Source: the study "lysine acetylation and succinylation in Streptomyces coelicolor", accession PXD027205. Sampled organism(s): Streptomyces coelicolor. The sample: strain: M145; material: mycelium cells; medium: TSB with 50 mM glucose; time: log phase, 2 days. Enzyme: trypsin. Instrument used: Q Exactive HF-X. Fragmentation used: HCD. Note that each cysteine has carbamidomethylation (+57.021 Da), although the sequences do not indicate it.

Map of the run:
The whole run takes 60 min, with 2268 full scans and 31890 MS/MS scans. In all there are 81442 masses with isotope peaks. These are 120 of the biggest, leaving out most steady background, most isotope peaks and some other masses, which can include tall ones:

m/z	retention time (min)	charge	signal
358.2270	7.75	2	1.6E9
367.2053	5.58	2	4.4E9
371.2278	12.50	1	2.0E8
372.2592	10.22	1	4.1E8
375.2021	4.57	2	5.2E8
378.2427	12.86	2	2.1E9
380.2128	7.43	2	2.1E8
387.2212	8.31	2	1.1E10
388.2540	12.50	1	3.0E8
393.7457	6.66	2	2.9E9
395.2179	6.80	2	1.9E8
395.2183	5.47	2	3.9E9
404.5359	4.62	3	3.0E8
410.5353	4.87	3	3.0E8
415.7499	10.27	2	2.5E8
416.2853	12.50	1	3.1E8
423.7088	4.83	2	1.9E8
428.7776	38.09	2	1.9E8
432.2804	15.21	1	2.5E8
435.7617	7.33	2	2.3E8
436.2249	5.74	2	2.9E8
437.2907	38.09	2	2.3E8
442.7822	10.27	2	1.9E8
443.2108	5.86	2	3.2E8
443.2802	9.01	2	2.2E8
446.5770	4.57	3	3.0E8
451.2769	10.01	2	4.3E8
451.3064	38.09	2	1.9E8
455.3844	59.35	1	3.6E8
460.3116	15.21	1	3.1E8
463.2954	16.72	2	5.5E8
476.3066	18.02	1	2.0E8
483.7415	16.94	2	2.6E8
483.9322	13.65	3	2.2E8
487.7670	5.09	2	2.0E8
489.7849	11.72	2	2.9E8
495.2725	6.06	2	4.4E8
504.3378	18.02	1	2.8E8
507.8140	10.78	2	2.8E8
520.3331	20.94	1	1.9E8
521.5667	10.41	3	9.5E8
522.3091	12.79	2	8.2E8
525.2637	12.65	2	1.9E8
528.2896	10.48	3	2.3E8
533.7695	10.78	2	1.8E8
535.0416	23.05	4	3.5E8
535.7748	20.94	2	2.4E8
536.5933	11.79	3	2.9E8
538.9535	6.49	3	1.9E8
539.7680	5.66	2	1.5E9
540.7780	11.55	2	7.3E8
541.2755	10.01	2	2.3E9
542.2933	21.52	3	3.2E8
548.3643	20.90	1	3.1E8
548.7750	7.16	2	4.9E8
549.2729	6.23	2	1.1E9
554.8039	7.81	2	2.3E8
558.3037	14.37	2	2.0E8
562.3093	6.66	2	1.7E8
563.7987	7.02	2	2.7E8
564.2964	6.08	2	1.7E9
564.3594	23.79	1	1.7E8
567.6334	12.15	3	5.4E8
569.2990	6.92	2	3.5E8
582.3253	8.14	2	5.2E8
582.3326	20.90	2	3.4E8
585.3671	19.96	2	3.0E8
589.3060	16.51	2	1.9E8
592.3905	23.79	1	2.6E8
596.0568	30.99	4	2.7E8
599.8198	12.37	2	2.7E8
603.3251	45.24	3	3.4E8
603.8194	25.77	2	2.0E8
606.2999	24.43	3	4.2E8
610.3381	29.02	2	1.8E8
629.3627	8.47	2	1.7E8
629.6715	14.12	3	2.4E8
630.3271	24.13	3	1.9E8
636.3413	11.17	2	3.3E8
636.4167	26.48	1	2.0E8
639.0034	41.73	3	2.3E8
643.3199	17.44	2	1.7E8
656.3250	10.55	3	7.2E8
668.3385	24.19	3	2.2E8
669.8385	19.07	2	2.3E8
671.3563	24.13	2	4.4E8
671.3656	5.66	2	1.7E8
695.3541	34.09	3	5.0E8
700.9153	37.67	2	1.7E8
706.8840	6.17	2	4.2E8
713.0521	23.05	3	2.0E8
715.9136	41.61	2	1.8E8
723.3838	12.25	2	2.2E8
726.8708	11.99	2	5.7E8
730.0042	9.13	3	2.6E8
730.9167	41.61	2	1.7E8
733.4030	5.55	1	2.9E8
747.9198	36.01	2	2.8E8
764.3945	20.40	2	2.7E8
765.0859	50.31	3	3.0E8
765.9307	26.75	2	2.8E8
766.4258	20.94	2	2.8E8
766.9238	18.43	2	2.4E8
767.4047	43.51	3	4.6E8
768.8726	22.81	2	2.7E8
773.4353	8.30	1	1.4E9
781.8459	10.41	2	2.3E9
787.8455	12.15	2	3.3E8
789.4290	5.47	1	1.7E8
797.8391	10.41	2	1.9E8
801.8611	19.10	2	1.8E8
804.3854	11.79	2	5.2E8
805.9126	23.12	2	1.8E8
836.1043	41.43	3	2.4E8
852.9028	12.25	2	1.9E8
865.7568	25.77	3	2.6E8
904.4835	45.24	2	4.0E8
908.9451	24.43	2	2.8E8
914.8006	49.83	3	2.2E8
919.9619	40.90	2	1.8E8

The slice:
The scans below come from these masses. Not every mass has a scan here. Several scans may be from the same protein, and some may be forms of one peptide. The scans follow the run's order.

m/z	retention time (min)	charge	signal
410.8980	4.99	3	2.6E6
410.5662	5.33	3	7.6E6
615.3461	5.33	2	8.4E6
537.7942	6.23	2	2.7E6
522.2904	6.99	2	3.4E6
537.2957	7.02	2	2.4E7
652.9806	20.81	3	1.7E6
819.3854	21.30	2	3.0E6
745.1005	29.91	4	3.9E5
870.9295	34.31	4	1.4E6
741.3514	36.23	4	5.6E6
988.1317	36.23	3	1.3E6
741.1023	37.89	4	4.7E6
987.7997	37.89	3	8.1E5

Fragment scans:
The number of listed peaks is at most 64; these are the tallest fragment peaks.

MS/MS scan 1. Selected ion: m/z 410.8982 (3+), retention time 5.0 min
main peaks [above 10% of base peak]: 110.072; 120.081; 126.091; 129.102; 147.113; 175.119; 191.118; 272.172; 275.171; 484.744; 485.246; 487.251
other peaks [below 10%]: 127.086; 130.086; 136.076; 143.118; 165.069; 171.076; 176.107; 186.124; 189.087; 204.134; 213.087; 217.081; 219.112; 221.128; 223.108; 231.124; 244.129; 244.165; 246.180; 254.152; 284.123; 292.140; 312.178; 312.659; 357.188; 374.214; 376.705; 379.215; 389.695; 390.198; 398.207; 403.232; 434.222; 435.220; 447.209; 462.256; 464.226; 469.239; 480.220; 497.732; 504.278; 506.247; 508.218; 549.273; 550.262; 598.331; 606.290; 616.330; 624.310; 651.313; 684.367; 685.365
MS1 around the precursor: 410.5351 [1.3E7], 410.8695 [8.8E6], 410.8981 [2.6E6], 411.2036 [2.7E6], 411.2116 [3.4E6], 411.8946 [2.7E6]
Proposed peptides:
#1 RAEQLK(+42.01)TDVK with an M+1 precursor (confidence 70%)
Fragment matches: [(129.10, "y1-H2O"), (126.09, "K(ac)-NH3 immonium"), (147.11, "y1"), (485.25, "b4"), (130.09, "y1-NH3"), (143.12, "K(ac) immonium"), (246.18, "y2"), (357.19, "b3"), (462.26, "y4"), (598.33, "b5")]

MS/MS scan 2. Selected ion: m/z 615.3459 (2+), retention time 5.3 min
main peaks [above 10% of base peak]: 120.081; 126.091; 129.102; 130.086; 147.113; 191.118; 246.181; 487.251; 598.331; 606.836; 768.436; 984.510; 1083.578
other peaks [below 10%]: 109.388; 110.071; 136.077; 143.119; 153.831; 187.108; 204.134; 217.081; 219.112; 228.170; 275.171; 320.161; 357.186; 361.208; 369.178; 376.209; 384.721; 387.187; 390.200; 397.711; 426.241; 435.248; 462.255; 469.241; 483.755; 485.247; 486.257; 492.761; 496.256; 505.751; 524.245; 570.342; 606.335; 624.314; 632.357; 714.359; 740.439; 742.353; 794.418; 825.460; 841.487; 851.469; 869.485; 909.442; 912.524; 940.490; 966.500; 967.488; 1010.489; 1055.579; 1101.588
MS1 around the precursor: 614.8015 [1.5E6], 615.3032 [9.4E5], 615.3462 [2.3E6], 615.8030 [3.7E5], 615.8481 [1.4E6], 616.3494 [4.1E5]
Proposed peptides:
#1 RAEQLK(+42.01)TDVK (confidence 99%)
Fragment matches: [(984.51, "b8"), (246.18, "y2"), (147.11, "y1"), (129.10, "y1-H2O"), (126.09, "K(ac)-NH3 immonium"), (130.09, "y1-NH3"), (598.33, "b5"), (768.44, "b6"), (1083.58, "b9"), (606.84, "precursor-NH3^2"), (967.49, "b8-NH3"), (384.72, "b6^2"), (228.17, "y2-H2O"), (387.19, "int(K(+42.01)TD)"), (361.21, "y3"), (485.25, "b4"), (357.19, "b3"), (606.34, "precursor-H2O^2"), (217.08, "int(TD)"), (869.49, "b7"), (462.26, "y4"), (740.44, "a6"), (841.49, "a7"), (435.25, "b7^2"), (632.36, "y5"), (483.76, "b8-H2O^2"), (143.12, "K(ac) immonium"), (966.50, "b8-H2O"), (486.26, "int(K(+42.01)TDV)"), (426.24, "b7-H2O^2"), (851.47, "b7-H2O"), (492.76, "b8^2"), (1055.58, "y9-H2O"), (376.21, "b6-NH3^2"), (369.18, "int(K(+42.01)TD-H2O)")]

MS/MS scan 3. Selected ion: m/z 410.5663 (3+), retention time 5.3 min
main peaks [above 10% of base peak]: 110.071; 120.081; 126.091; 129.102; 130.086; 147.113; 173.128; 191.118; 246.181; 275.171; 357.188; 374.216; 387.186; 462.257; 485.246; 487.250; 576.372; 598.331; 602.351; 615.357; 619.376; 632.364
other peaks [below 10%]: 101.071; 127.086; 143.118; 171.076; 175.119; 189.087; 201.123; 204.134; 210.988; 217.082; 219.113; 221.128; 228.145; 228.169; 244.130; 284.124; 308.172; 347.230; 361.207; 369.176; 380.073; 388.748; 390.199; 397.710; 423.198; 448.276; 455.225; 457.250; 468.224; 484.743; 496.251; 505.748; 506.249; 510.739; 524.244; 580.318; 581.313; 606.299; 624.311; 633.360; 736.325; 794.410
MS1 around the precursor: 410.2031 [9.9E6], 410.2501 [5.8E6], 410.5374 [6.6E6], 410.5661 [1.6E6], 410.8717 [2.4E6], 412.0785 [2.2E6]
Same neutral mass as scan 2, in a different charge state and at about the same time. Recurring here: scan 2's b3, b4, b5, y1, y2, y3, y4 and y5.
Proposed peptides:
#1 RAEQLK(+42.01)TDVK (confidence 99%)
Fragment matches: [(126.09, "K(ac)-NH3 immonium"), (129.10, "y1-H2O"), (147.11, "y1"), (246.18, "y2"), (485.25, "b4"), (462.26, "y4"), (357.19, "b3"), (130.09, "y1-NH3"), (598.33, "b5"), (632.36, "y5"), (387.19, "int(K(+42.01)TD)"), (308.17, "y5-NH3^2"), (101.07, "Q immonium"), (228.15, "b2"), (143.12, "K(ac) immonium"), (580.32, "b5-H2O"), (457.25, "a4"), (361.21, "y3"), (468.22, "b4-NH3"), (369.18, "int(K(+42.01)TD-H2O)"), (228.17, "y2-H2O")]

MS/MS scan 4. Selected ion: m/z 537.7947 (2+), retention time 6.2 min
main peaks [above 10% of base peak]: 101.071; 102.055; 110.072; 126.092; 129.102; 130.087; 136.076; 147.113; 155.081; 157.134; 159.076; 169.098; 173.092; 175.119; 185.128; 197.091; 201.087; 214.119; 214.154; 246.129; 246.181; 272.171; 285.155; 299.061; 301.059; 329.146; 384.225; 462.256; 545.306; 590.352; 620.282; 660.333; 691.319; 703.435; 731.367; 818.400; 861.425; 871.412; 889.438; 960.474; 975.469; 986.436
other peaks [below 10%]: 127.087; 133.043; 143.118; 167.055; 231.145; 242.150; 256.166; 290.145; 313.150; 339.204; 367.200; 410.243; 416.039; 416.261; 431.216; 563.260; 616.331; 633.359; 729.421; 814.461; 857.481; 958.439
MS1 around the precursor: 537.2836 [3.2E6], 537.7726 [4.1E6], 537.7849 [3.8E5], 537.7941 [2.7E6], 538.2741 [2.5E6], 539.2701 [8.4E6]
Proposed peptides:
#1 AEQLK(+43.01)TDVK (confidence 40%)
Fragment matches: [(173.09, "a2"), (246.18, "y2"), (201.09, "b2"), (101.07, "Q immonium"), (147.11, "y1"), (129.10, "y1-H2O"), (462.26, "y4"), (329.15, "b3"), (102.06, "E immonium"), (130.09, "y1-NH3"), (616.33, "y5-NH3"), (633.36, "y5"), (729.42, "y6-NH3"), (857.48, "y7-NH3")]

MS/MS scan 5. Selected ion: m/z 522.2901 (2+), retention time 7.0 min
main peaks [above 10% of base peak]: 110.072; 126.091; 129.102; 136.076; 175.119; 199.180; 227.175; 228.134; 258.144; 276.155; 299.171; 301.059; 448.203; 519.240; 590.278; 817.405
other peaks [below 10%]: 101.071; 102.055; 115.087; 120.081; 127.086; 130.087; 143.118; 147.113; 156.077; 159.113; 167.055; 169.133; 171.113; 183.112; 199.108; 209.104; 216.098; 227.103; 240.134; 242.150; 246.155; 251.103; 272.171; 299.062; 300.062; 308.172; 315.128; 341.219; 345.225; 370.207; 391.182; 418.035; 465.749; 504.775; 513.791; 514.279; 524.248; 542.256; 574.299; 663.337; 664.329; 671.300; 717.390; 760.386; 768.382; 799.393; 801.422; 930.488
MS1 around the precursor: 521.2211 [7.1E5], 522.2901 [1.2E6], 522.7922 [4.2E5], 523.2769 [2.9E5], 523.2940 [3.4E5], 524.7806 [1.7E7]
Proposed peptides:
#1 LIGK(+42.01)AAGDEK (confidence 99%)
Fragment matches: [(199.18, "a2"), (817.41, "y8"), (126.09, "K(ac)-NH3 immonium"), (590.28, "y6"), (519.24, "y5"), (129.10, "y1-H2O"), (227.18, "b2"), (276.16, "y2"), (228.13, "int(GK(+42.01))"), (448.20, "y4"), (299.17, "int(GK(+42.01)A)"), (258.14, "y2-H2O"), (930.49, "y9"), (147.11, "y1"), (760.39, "y7"), (341.22, "int(IGK(+42.01))"), (143.12, "K(ac) immonium"), (370.21, "int(GK(+42.01)AA)"), (130.09, "y1-NH3"), (391.18, "y3"), (799.39, "y8-H2O"), (102.06, "E immonium"), (315.13, "int(AAGD)"), (465.75, "y9^2"), (242.15, "int(K(+42.01)A)"), (171.11, "int(IG)")]

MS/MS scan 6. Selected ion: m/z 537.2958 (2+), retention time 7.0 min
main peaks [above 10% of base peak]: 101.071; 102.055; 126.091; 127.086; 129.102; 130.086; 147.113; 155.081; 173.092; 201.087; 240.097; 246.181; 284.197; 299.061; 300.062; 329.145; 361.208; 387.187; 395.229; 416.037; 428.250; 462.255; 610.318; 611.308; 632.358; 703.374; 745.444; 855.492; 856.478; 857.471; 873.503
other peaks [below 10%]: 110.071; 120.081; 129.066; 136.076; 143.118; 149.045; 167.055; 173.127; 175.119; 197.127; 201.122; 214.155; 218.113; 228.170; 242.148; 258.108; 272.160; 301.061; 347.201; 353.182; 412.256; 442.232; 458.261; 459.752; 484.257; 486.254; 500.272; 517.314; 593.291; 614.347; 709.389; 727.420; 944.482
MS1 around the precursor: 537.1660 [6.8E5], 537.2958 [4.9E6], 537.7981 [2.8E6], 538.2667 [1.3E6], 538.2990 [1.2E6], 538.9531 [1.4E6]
Relative to scan 3, this peptide measures about 156.10 Da lighter. Recurring here: that scan's y1, y2, y3, y4 and y5. Moved by the same mass: scan 3's b3 to 201.09 (b2 here), b4 to 329.15 (b3 here), b5 to 442.23 (b4 here).
Proposed peptides:
#1 AEQLK(+42.01)TDVK (confidence 99%)
Fragment matches: [(173.09, "a2"), (246.18, "y2"), (632.36, "y5"), (201.09, "b2"), (101.07, "Q immonium"), (745.44, "y6"), (462.26, "y4"), (126.09, "K(ac)-NH3 immonium"), (147.11, "y1"), (856.48, "y7-NH3"), (873.50, "y7"), (329.15, "b3"), (102.06, "E immonium"), (129.10, "y1-H2O"), (428.25, "y7-H2O^2"), (387.19, "int(K(+42.01)TD)"), (361.21, "y3"), (130.09, "y1-NH3"), (240.10, "int(EQ-H2O)"), (284.20, "int(LK(+42.01))"), (855.49, "y7-H2O"), (143.12, "K(ac) immonium"), (500.27, "int(LK(+42.01)TD)"), (258.11, "int(EQ)"), (214.16, "int(QL-CO)"), (272.16, "int(K(+42.01)T)"), (228.17, "y2-H2O"), (242.15, "int(QL)"), (486.25, "int(K(+42.01)TDV)"), (442.23, "b4"), (412.26, "int(QLK(+42.01))"), (614.35, "y5-H2O")]

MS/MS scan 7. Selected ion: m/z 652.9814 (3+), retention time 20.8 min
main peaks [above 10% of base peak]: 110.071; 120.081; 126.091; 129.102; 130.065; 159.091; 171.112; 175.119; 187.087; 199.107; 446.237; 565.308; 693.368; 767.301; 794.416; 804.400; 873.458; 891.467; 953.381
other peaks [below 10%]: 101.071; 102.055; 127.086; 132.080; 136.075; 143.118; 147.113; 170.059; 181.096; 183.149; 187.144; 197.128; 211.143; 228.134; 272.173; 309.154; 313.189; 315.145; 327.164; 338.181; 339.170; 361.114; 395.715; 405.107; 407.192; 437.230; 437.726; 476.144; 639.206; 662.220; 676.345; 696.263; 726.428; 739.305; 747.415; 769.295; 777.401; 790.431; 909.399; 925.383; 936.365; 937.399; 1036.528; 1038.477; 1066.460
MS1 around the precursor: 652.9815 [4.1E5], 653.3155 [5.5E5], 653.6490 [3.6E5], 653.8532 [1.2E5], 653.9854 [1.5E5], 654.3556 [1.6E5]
Proposed peptides:
#1 KYDCEAWIPTQGK(+42.01)YR (confidence 99%)
Fragment matches: [(891.47, "y7"), (159.09, "W immonium"), (953.38, "b7"), (446.24, "y7^2"), (767.30, "b6"), (693.37, "y5"), (794.42, "y6"), (565.31, "y4"), (126.09, "K(ac)-NH3 immonium"), (873.46, "y7-H2O"), (171.11, "int(PT-CO)"), (175.12, "y1"), (199.11, "int(PT)"), (136.08, "Y immonium"), (1066.46, "b8"), (696.26, "b5"), (925.38, "a7"), (338.18, "y2"), (476.14, "int(DCEA)"), (676.35, "y5-NH3"), (309.15, "int(PTQ-H2O)"), (101.07, "Q immonium"), (407.19, "b3"), (211.14, "int(IP)"), (361.11, "int(CEA)"), (327.16, "int(PTQ)"), (181.10, "int(PT-H2O)"), (739.31, "a6"), (437.73, "y7-NH3^2"), (405.11, "int(DCE)"), (228.13, "int(GK(+42.01))"), (437.23, "y7-H2O^2"), (143.12, "K(ac) immonium"), (102.06, "E immonium"), (183.15, "int(IP-CO)")]

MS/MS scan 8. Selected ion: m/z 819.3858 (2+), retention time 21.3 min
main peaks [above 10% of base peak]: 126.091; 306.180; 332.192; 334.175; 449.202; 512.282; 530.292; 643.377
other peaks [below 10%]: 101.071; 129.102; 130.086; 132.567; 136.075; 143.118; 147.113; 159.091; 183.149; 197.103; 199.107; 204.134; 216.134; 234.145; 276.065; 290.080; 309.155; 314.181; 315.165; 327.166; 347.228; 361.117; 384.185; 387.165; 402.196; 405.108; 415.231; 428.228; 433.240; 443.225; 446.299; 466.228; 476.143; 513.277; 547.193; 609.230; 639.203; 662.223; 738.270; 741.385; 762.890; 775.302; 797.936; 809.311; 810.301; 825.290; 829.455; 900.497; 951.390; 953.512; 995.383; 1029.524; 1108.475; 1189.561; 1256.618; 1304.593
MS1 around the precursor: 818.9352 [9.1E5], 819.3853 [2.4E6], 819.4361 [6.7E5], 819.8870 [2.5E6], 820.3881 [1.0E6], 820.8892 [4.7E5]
Proposed peptides:
#1 K(+42.01)YDCEAWIPTQGK (confidence 99%)
Fragment matches: [(530.29, "y5"), (126.09, "K(ac)-NH3 immonium"), (306.18, "a2"), (643.38, "y6"), (449.20, "b3"), (512.28, "y5-H2O"), (334.18, "b2"), (332.19, "y3"), (143.12, "a1"), (433.24, "y4"), (204.13, "y2"), (476.14, "int(DCEA)"), (309.16, "int(PTQ-H2O)"), (327.17, "int(PTQ)"), (315.17, "y3-NH3"), (129.10, "y1-H2O"), (314.18, "y3-H2O"), (829.46, "y7"), (361.12, "int(CEA)"), (809.31, "b6"), (900.50, "y8"), (147.11, "y1"), (384.19, "int(PTQG)"), (1304.59, "y11"), (995.38, "b7"), (405.11, "int(DCE)"), (547.19, "int(CEAW)"), (276.07, "int(DC)"), (738.27, "b5"), (1108.48, "b8"), (415.23, "y7^2"), (136.08, "Y immonium"), (101.07, "Q immonium"), (159.09, "W immonium"), (290.08, "int(CE)"), (130.09, "y1-NH3"), (1189.56, "y10"), (609.23, "b4"), (199.11, "int(PT)"), (387.17, "int(EAW)")]

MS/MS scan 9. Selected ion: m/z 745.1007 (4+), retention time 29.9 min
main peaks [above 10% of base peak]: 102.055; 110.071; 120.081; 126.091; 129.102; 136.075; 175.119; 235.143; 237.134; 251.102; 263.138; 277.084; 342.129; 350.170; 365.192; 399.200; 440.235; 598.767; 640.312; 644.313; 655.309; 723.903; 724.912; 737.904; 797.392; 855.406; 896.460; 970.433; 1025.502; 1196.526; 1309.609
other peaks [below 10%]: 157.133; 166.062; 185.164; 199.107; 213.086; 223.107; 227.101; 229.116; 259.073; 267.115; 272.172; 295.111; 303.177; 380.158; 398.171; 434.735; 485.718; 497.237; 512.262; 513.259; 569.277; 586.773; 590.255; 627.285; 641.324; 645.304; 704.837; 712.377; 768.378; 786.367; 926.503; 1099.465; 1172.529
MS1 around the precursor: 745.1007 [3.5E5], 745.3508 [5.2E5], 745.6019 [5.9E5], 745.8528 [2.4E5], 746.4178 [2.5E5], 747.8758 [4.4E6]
Proposed peptides:
#1 VHQFDK(+42.01)VEM(+15.99)FSYVLPEDSQAEHQR (confidence 99%)
Fragment matches: [(598.77, "y10^2"), (1196.53, "y10"), (126.09, "K(ac)-NH3 immonium"), (120.08, "F immonium"), (797.39, "b6"), (655.31, "y11^2"), (136.08, "Y immonium"), (896.46, "b7"), (237.13, "b2"), (350.17, "int(SYV)"), (251.10, "int(SY)"), (277.08, "int(EM(+15.99))"), (640.31, "y5"), (1025.50, "b8"), (263.14, "int(YV)"), (175.12, "y1"), (855.41, "y7"), (110.07, "H immonium"), (1309.61, "y11"), (365.19, "b3"), (970.43, "y8"), (235.14, "int(YV-CO)"), (440.24, "y3"), (399.20, "b6^2"), (342.13, "int(PED)"), (102.06, "E immonium"), (227.10, "int(PE)"), (569.28, "y4"), (303.18, "y2"), (627.29, "b5"), (259.07, "int(EM(+15.99)-H2O)"), (704.84, "y12^2"), (786.37, "y13^2"), (1099.47, "y9"), (223.11, "int(SY-CO)"), (513.26, "b8^2"), (199.11, "int(PE-CO)"), (295.11, "int(M(+15.99)F)"), (380.16, "int(FSY-H2O)"), (590.26, "y10-NH3^2"), (1172.53, "b9"), (267.12, "int(M(+15.99)F-CO)"), (229.12, "int(VE)"), (768.38, "y6"), (398.17, "int(FSY)"), (586.77, "b9^2"), (512.26, "b4"), (485.72, "y8^2"), (497.24, "int(FSYV)")]

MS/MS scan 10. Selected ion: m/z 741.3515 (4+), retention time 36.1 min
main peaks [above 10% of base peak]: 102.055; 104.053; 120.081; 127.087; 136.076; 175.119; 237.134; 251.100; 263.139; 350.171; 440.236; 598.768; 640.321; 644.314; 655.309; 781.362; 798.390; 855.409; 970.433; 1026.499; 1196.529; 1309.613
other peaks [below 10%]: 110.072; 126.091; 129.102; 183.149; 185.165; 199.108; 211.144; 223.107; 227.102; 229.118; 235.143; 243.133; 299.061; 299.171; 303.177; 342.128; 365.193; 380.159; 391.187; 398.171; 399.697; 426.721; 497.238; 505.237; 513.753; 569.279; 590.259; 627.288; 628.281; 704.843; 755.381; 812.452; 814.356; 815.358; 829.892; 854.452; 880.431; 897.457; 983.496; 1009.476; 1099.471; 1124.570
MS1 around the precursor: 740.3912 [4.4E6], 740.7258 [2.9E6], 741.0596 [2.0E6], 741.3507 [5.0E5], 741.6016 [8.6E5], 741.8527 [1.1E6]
Compared with scan 9, this peptide measures about 15.00 Da lighter. Recurring here: that scan's y7, y8, y9, y10, y10^2, y11, y11^2 and y12^2.
Proposed peptides:
#1 VHQFDK(+43.01)VEMFSYVLPEDSQAEHQR (confidence 90%)
Fragment matches: [(598.77, "y10^2"), (1196.53, "y10"), (120.08, "F immonium"), (655.31, "y11^2"), (136.08, "Y immonium"), (350.17, "int(SYV)"), (104.05, "M immonium"), (1026.50, "b8"), (781.36, "b6-NH3"), (855.41, "y7"), (798.39, "b6"), (237.13, "b2"), (440.24, "y3"), (263.14, "int(YV)"), (970.43, "y8"), (102.06, "E immonium"), (640.32, "y5"), (175.12, "y1"), (1309.61, "y11"), (627.29, "b5"), (235.14, "int(YV-CO)"), (365.19, "b3"), (1009.48, "b8-NH3"), (513.75, "b8^2"), (880.43, "b7-NH3"), (303.18, "y2"), (342.13, "int(PED)"), (897.46, "b7"), (1099.47, "y9"), (590.26, "y10-NH3^2"), (380.16, "int(FSY-H2O)"), (110.07, "H immonium"), (569.28, "y4"), (704.84, "y12^2"), (183.15, "int(LP-CO)"), (398.17, "int(FSY)"), (227.10, "int(PE)"), (211.14, "int(LP)"), (199.11, "int(PE-CO)"), (497.24, "int(FSYV)"), (229.12, "int(VE)"), (829.89, "y14^2"), (399.70, "b6^2"), (391.19, "b6-NH3^2"), (505.24, "b8-NH3^2")]

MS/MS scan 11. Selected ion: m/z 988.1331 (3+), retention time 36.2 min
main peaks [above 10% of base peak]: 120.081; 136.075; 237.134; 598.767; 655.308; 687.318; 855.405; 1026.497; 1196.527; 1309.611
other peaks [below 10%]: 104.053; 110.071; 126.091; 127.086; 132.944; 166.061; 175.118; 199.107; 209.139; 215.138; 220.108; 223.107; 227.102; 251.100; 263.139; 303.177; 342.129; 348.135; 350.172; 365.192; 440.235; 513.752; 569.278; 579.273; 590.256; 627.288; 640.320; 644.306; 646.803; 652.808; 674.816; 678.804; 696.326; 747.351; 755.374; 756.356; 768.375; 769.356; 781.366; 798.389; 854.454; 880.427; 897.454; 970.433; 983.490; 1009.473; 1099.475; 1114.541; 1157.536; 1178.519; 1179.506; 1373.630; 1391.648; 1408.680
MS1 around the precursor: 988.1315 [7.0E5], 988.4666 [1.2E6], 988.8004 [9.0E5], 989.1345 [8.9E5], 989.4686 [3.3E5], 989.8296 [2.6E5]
Same neutral mass as scan 10, at another charge and at about the same time. Shared peaks include scan 10's y5, y7, y8, y9, y10, y10^2, y11 and y11^2.
Proposed peptides:
#1 VHQFDK(+43.01)VEMFSYVLPEDSQAEHQR (confidence 90%)
Fragment matches: [(1196.53, "y10"), (598.77, "y10^2"), (136.08, "Y immonium"), (1309.61, "y11"), (237.13, "b2"), (120.08, "F immonium"), (855.41, "y7"), (1026.50, "b8"), (687.32, "b11-H2O^2"), (655.31, "y11^2"), (440.24, "y3"), (970.43, "y8"), (365.19, "b3"), (513.75, "b8^2"), (579.27, "b9^2"), (104.05, "M immonium"), (897.45, "b7"), (1157.54, "b9"), (1099.48, "y9"), (696.33, "b11^2"), (640.32, "y5"), (175.12, "y1"), (303.18, "y2"), (1408.68, "y12"), (1373.63, "b11-H2O"), (798.39, "b6"), (627.29, "b5"), (569.28, "y4"), (1179.51, "y10-NH3"), (110.07, "H immonium"), (342.13, "int(PED)"), (652.81, "b10^2"), (1009.47, "b8-NH3"), (880.43, "b7-NH3"), (590.26, "y10-NH3^2"), (1178.52, "y10-H2O"), (227.10, "int(PE)"), (1391.65, "b11"), (768.38, "y6"), (199.11, "int(PE-CO)"), (781.37, "b6-NH3"), (209.14, "a2"), (646.80, "y11-NH3^2"), (263.14, "int(YV)"), (350.17, "int(SYV)")]

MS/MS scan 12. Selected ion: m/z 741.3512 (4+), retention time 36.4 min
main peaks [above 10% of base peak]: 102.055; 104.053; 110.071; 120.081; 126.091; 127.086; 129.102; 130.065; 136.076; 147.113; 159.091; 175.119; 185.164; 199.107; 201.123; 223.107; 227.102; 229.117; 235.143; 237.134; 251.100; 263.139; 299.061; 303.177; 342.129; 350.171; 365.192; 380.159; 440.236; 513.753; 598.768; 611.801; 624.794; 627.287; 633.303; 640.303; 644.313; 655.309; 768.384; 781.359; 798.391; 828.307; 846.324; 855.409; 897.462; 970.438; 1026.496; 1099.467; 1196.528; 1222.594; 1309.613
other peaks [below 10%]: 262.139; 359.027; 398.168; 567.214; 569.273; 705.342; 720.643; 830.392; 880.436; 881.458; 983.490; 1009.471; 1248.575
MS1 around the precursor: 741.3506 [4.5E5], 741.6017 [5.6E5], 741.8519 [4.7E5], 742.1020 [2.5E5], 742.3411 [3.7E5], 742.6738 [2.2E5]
The same precursor as scan 10 and at about the same time. Recurring here: scan 10's y4, y7, y8, y9, y10, y10^2, y11 and y11^2.
Proposed peptides:
#1 VHQFDK(+43.01)VEMFSYVLPEDSQAEHQR (confidence 90%)
Fragment matches: [(598.77, "y10^2"), (1196.53, "y10"), (120.08, "F immonium"), (136.08, "Y immonium"), (655.31, "y11^2"), (342.13, "int(PED)"), (350.17, "int(SYV)"), (110.07, "H immonium"), (104.05, "M immonium"), (175.12, "y1"), (781.36, "b6-NH3"), (227.10, "int(PE)"), (102.06, "E immonium"), (855.41, "y7"), (263.14, "int(YV)"), (199.11, "int(PE-CO)"), (237.13, "b2"), (440.24, "y3"), (798.39, "b6"), (1026.50, "b8"), (970.44, "y8"), (627.29, "b5"), (201.12, "int(VE-CO)"), (1309.61, "y11"), (365.19, "b3"), (235.14, "int(YV-CO)"), (303.18, "y2"), (229.12, "int(VE)"), (513.75, "b8^2"), (380.16, "int(FSY-H2O)"), (897.46, "b7"), (1099.47, "y9"), (880.44, "b7-NH3"), (398.17, "int(FSY)"), (1009.47, "b8-NH3"), (569.27, "y4")]

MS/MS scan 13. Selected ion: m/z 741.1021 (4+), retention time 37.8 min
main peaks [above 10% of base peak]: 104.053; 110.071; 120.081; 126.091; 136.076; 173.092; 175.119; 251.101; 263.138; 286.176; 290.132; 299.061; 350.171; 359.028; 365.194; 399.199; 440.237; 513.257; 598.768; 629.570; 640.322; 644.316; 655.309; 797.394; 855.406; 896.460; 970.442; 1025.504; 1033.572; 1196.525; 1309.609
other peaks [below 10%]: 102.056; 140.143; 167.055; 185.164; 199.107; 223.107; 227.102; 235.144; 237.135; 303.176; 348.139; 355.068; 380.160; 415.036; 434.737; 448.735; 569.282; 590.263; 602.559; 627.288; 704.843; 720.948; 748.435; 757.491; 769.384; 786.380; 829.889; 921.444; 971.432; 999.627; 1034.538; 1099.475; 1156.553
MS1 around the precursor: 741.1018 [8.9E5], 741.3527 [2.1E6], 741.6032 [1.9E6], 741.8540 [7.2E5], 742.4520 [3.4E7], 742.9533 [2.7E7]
Relative to scan 9, this peptide measures about 15.99 Da lighter. The peaks in common include scan 9's y8, y9, y10, y10^2, y11, y11^2, y12^2 and y13^2. Shifted by that mass: that scan's b9 to 1156.55.
Proposed peptides:
#1 VHQFDK(+42.01)VEMFSYVLPEDSQAEHQR (confidence 99%)
Fragment matches: [(598.77, "y10^2"), (1196.53, "y10"), (120.08, "F immonium"), (126.09, "K(ac)-NH3 immonium"), (797.39, "b6"), (136.08, "Y immonium"), (655.31, "y11^2"), (1025.50, "b8"), (350.17, "int(SYV)"), (251.10, "int(SY)"), (896.46, "b7"), (104.05, "M immonium"), (855.41, "y7"), (1309.61, "y11"), (175.12, "y1"), (440.24, "y3"), (970.44, "y8"), (513.26, "b8^2"), (263.14, "int(YV)"), (399.20, "b6^2"), (365.19, "b3"), (640.32, "y5"), (110.07, "H immonium"), (102.06, "E immonium"), (237.14, "b2"), (1156.55, "b9"), (303.18, "y2"), (235.14, "int(YV-CO)"), (829.89, "y14^2"), (704.84, "y12^2"), (627.29, "b5"), (448.74, "b7^2"), (223.11, "int(SY-CO)"), (1099.48, "y9"), (569.28, "y4"), (786.38, "y13^2"), (199.11, "int(PE-CO)"), (227.10, "int(PE)")]

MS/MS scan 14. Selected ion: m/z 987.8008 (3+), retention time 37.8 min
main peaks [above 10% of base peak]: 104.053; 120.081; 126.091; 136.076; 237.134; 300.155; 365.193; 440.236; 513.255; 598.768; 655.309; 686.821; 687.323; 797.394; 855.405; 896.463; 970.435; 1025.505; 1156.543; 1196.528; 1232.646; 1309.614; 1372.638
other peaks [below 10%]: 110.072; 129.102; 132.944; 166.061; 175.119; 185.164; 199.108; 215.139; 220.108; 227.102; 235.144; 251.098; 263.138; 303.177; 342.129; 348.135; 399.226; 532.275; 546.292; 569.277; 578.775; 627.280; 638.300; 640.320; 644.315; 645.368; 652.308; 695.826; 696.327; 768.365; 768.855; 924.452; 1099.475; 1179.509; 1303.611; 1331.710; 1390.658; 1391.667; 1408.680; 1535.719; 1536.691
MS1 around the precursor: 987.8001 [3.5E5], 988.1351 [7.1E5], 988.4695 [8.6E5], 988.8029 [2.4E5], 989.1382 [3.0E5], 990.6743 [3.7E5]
The same neutral mass as scan 13, in a different charge state and at about the same time. Shared peaks include that scan's y5, y7, y8, y9, y10, y10^2, y11 and y11^2.
Proposed peptides:
#1 VHQFDK(+42.01)VEMFSYVLPEDSQAEHQR (confidence 99%)
Fragment matches: [(1196.53, "y10"), (136.08, "Y immonium"), (598.77, "y10^2"), (120.08, "F immonium"), (237.13, "b2"), (1025.51, "b8"), (1309.61, "y11"), (855.41, "y7"), (896.46, "b7"), (126.09, "K(ac)-NH3 immonium"), (687.32, "b11-H2O^2 M+1"), (797.39, "b6"), (686.82, "b11-H2O^2"), (440.24, "y3"), (513.26, "b8^2"), (970.44, "y8"), (1156.54, "b9"), (365.19, "b3"), (104.05, "M immonium"), (655.31, "y11^2"), (1372.64, "b11-H2O"), (175.12, "y1"), (578.78, "b9^2"), (110.07, "H immonium"), (640.32, "y5"), (696.33, "y12-NH3^2"), (1179.51, "y10-NH3"), (303.18, "y2"), (695.83, "b11^2"), (1099.48, "y9"), (399.23, "int(K(+42.01)VE)"), (1303.61, "b10"), (1408.68, "y12"), (227.10, "int(PE)"), (342.13, "int(PED)"), (569.28, "y4"), (652.31, "b10^2"), (263.14, "int(YV)"), (199.11, "int(PE-CO)"), (1536.69, "b12-NH3"), (235.14, "int(YV-CO)"), (532.28, "int(FDK(+42.01)V)")]

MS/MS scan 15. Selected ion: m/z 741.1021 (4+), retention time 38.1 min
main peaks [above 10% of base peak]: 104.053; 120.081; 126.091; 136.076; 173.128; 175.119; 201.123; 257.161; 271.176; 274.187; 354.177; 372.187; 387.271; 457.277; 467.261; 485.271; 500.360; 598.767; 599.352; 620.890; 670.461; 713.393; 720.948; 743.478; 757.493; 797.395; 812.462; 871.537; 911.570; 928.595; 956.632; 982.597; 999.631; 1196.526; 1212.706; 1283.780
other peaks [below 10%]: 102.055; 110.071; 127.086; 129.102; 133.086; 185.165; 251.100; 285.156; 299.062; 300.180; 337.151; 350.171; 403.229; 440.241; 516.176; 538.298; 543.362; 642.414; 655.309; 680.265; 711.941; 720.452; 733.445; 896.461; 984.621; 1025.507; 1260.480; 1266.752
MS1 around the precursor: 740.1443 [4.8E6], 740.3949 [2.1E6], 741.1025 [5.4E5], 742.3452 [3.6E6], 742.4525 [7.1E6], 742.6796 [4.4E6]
Same precursor as scan 13 and at about the same time. The peaks in common include scan 13's b6, b7, b8, y1, y3, y10, y10^2 and y11^2.
Proposed peptides:
#1 VHQFDK(+42.01)VEMFSYVLPEDSQAEHQR (confidence 90%)
Fragment matches: [(126.09, "K(ac)-NH3 immonium"), (120.08, "F immonium"), (598.77, "y10^2"), (175.12, "y1"), (1196.53, "y10"), (136.08, "Y immonium"), (797.40, "b6"), (104.05, "M immonium"), (655.31, "y11^2"), (1025.51, "b8"), (110.07, "H immonium"), (440.24, "y3"), (102.06, "E immonium"), (896.46, "b7")]

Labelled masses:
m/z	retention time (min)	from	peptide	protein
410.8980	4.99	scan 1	RAEQLK(+42.01)TDVK with an M+1 precursor (uncertain)	serS, if the peptide is right
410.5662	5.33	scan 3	RAEQLK(+42.01)TDVK	serS
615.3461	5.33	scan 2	RAEQLK(+42.01)TDVK	serS
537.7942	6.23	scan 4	AEQLK(+43.01)TDVK (only a guess)	serS, if the peptide is right
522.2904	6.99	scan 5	LIGK(+42.01)AAGDEK	serS
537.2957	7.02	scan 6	AEQLK(+42.01)TDVK	serS
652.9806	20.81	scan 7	KYDCEAWIPTQGK(+42.01)YR	serS
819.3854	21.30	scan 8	K(+42.01)YDCEAWIPTQGK	serS
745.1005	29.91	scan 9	VHQFDK(+42.01)VEM(+15.99)FSYVLPEDSQAEHQR	serS
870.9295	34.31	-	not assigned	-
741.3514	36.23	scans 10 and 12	VHQFDK(+43.01)VEMFSYVLPEDSQAEHQR	serS
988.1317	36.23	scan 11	VHQFDK(+43.01)VEMFSYVLPEDSQAEHQR	serS
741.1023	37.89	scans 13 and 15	VHQFDK(+42.01)VEMFSYVLPEDSQAEHQR	serS
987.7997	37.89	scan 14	VHQFDK(+42.01)VEMFSYVLPEDSQAEHQR	serS

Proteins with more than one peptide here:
- Scans 2, 3, 5, 6, 7, 8, 9, 10, 11, 12, 13, 14 and 15: 6 peptides of Serine--tRNA ligase (serS, Q9ZBX1). These scans cover residues 58-67, 73-82, 277-300 and 333-347 of its 425 residues. Scans 1 and 4 may belong here too.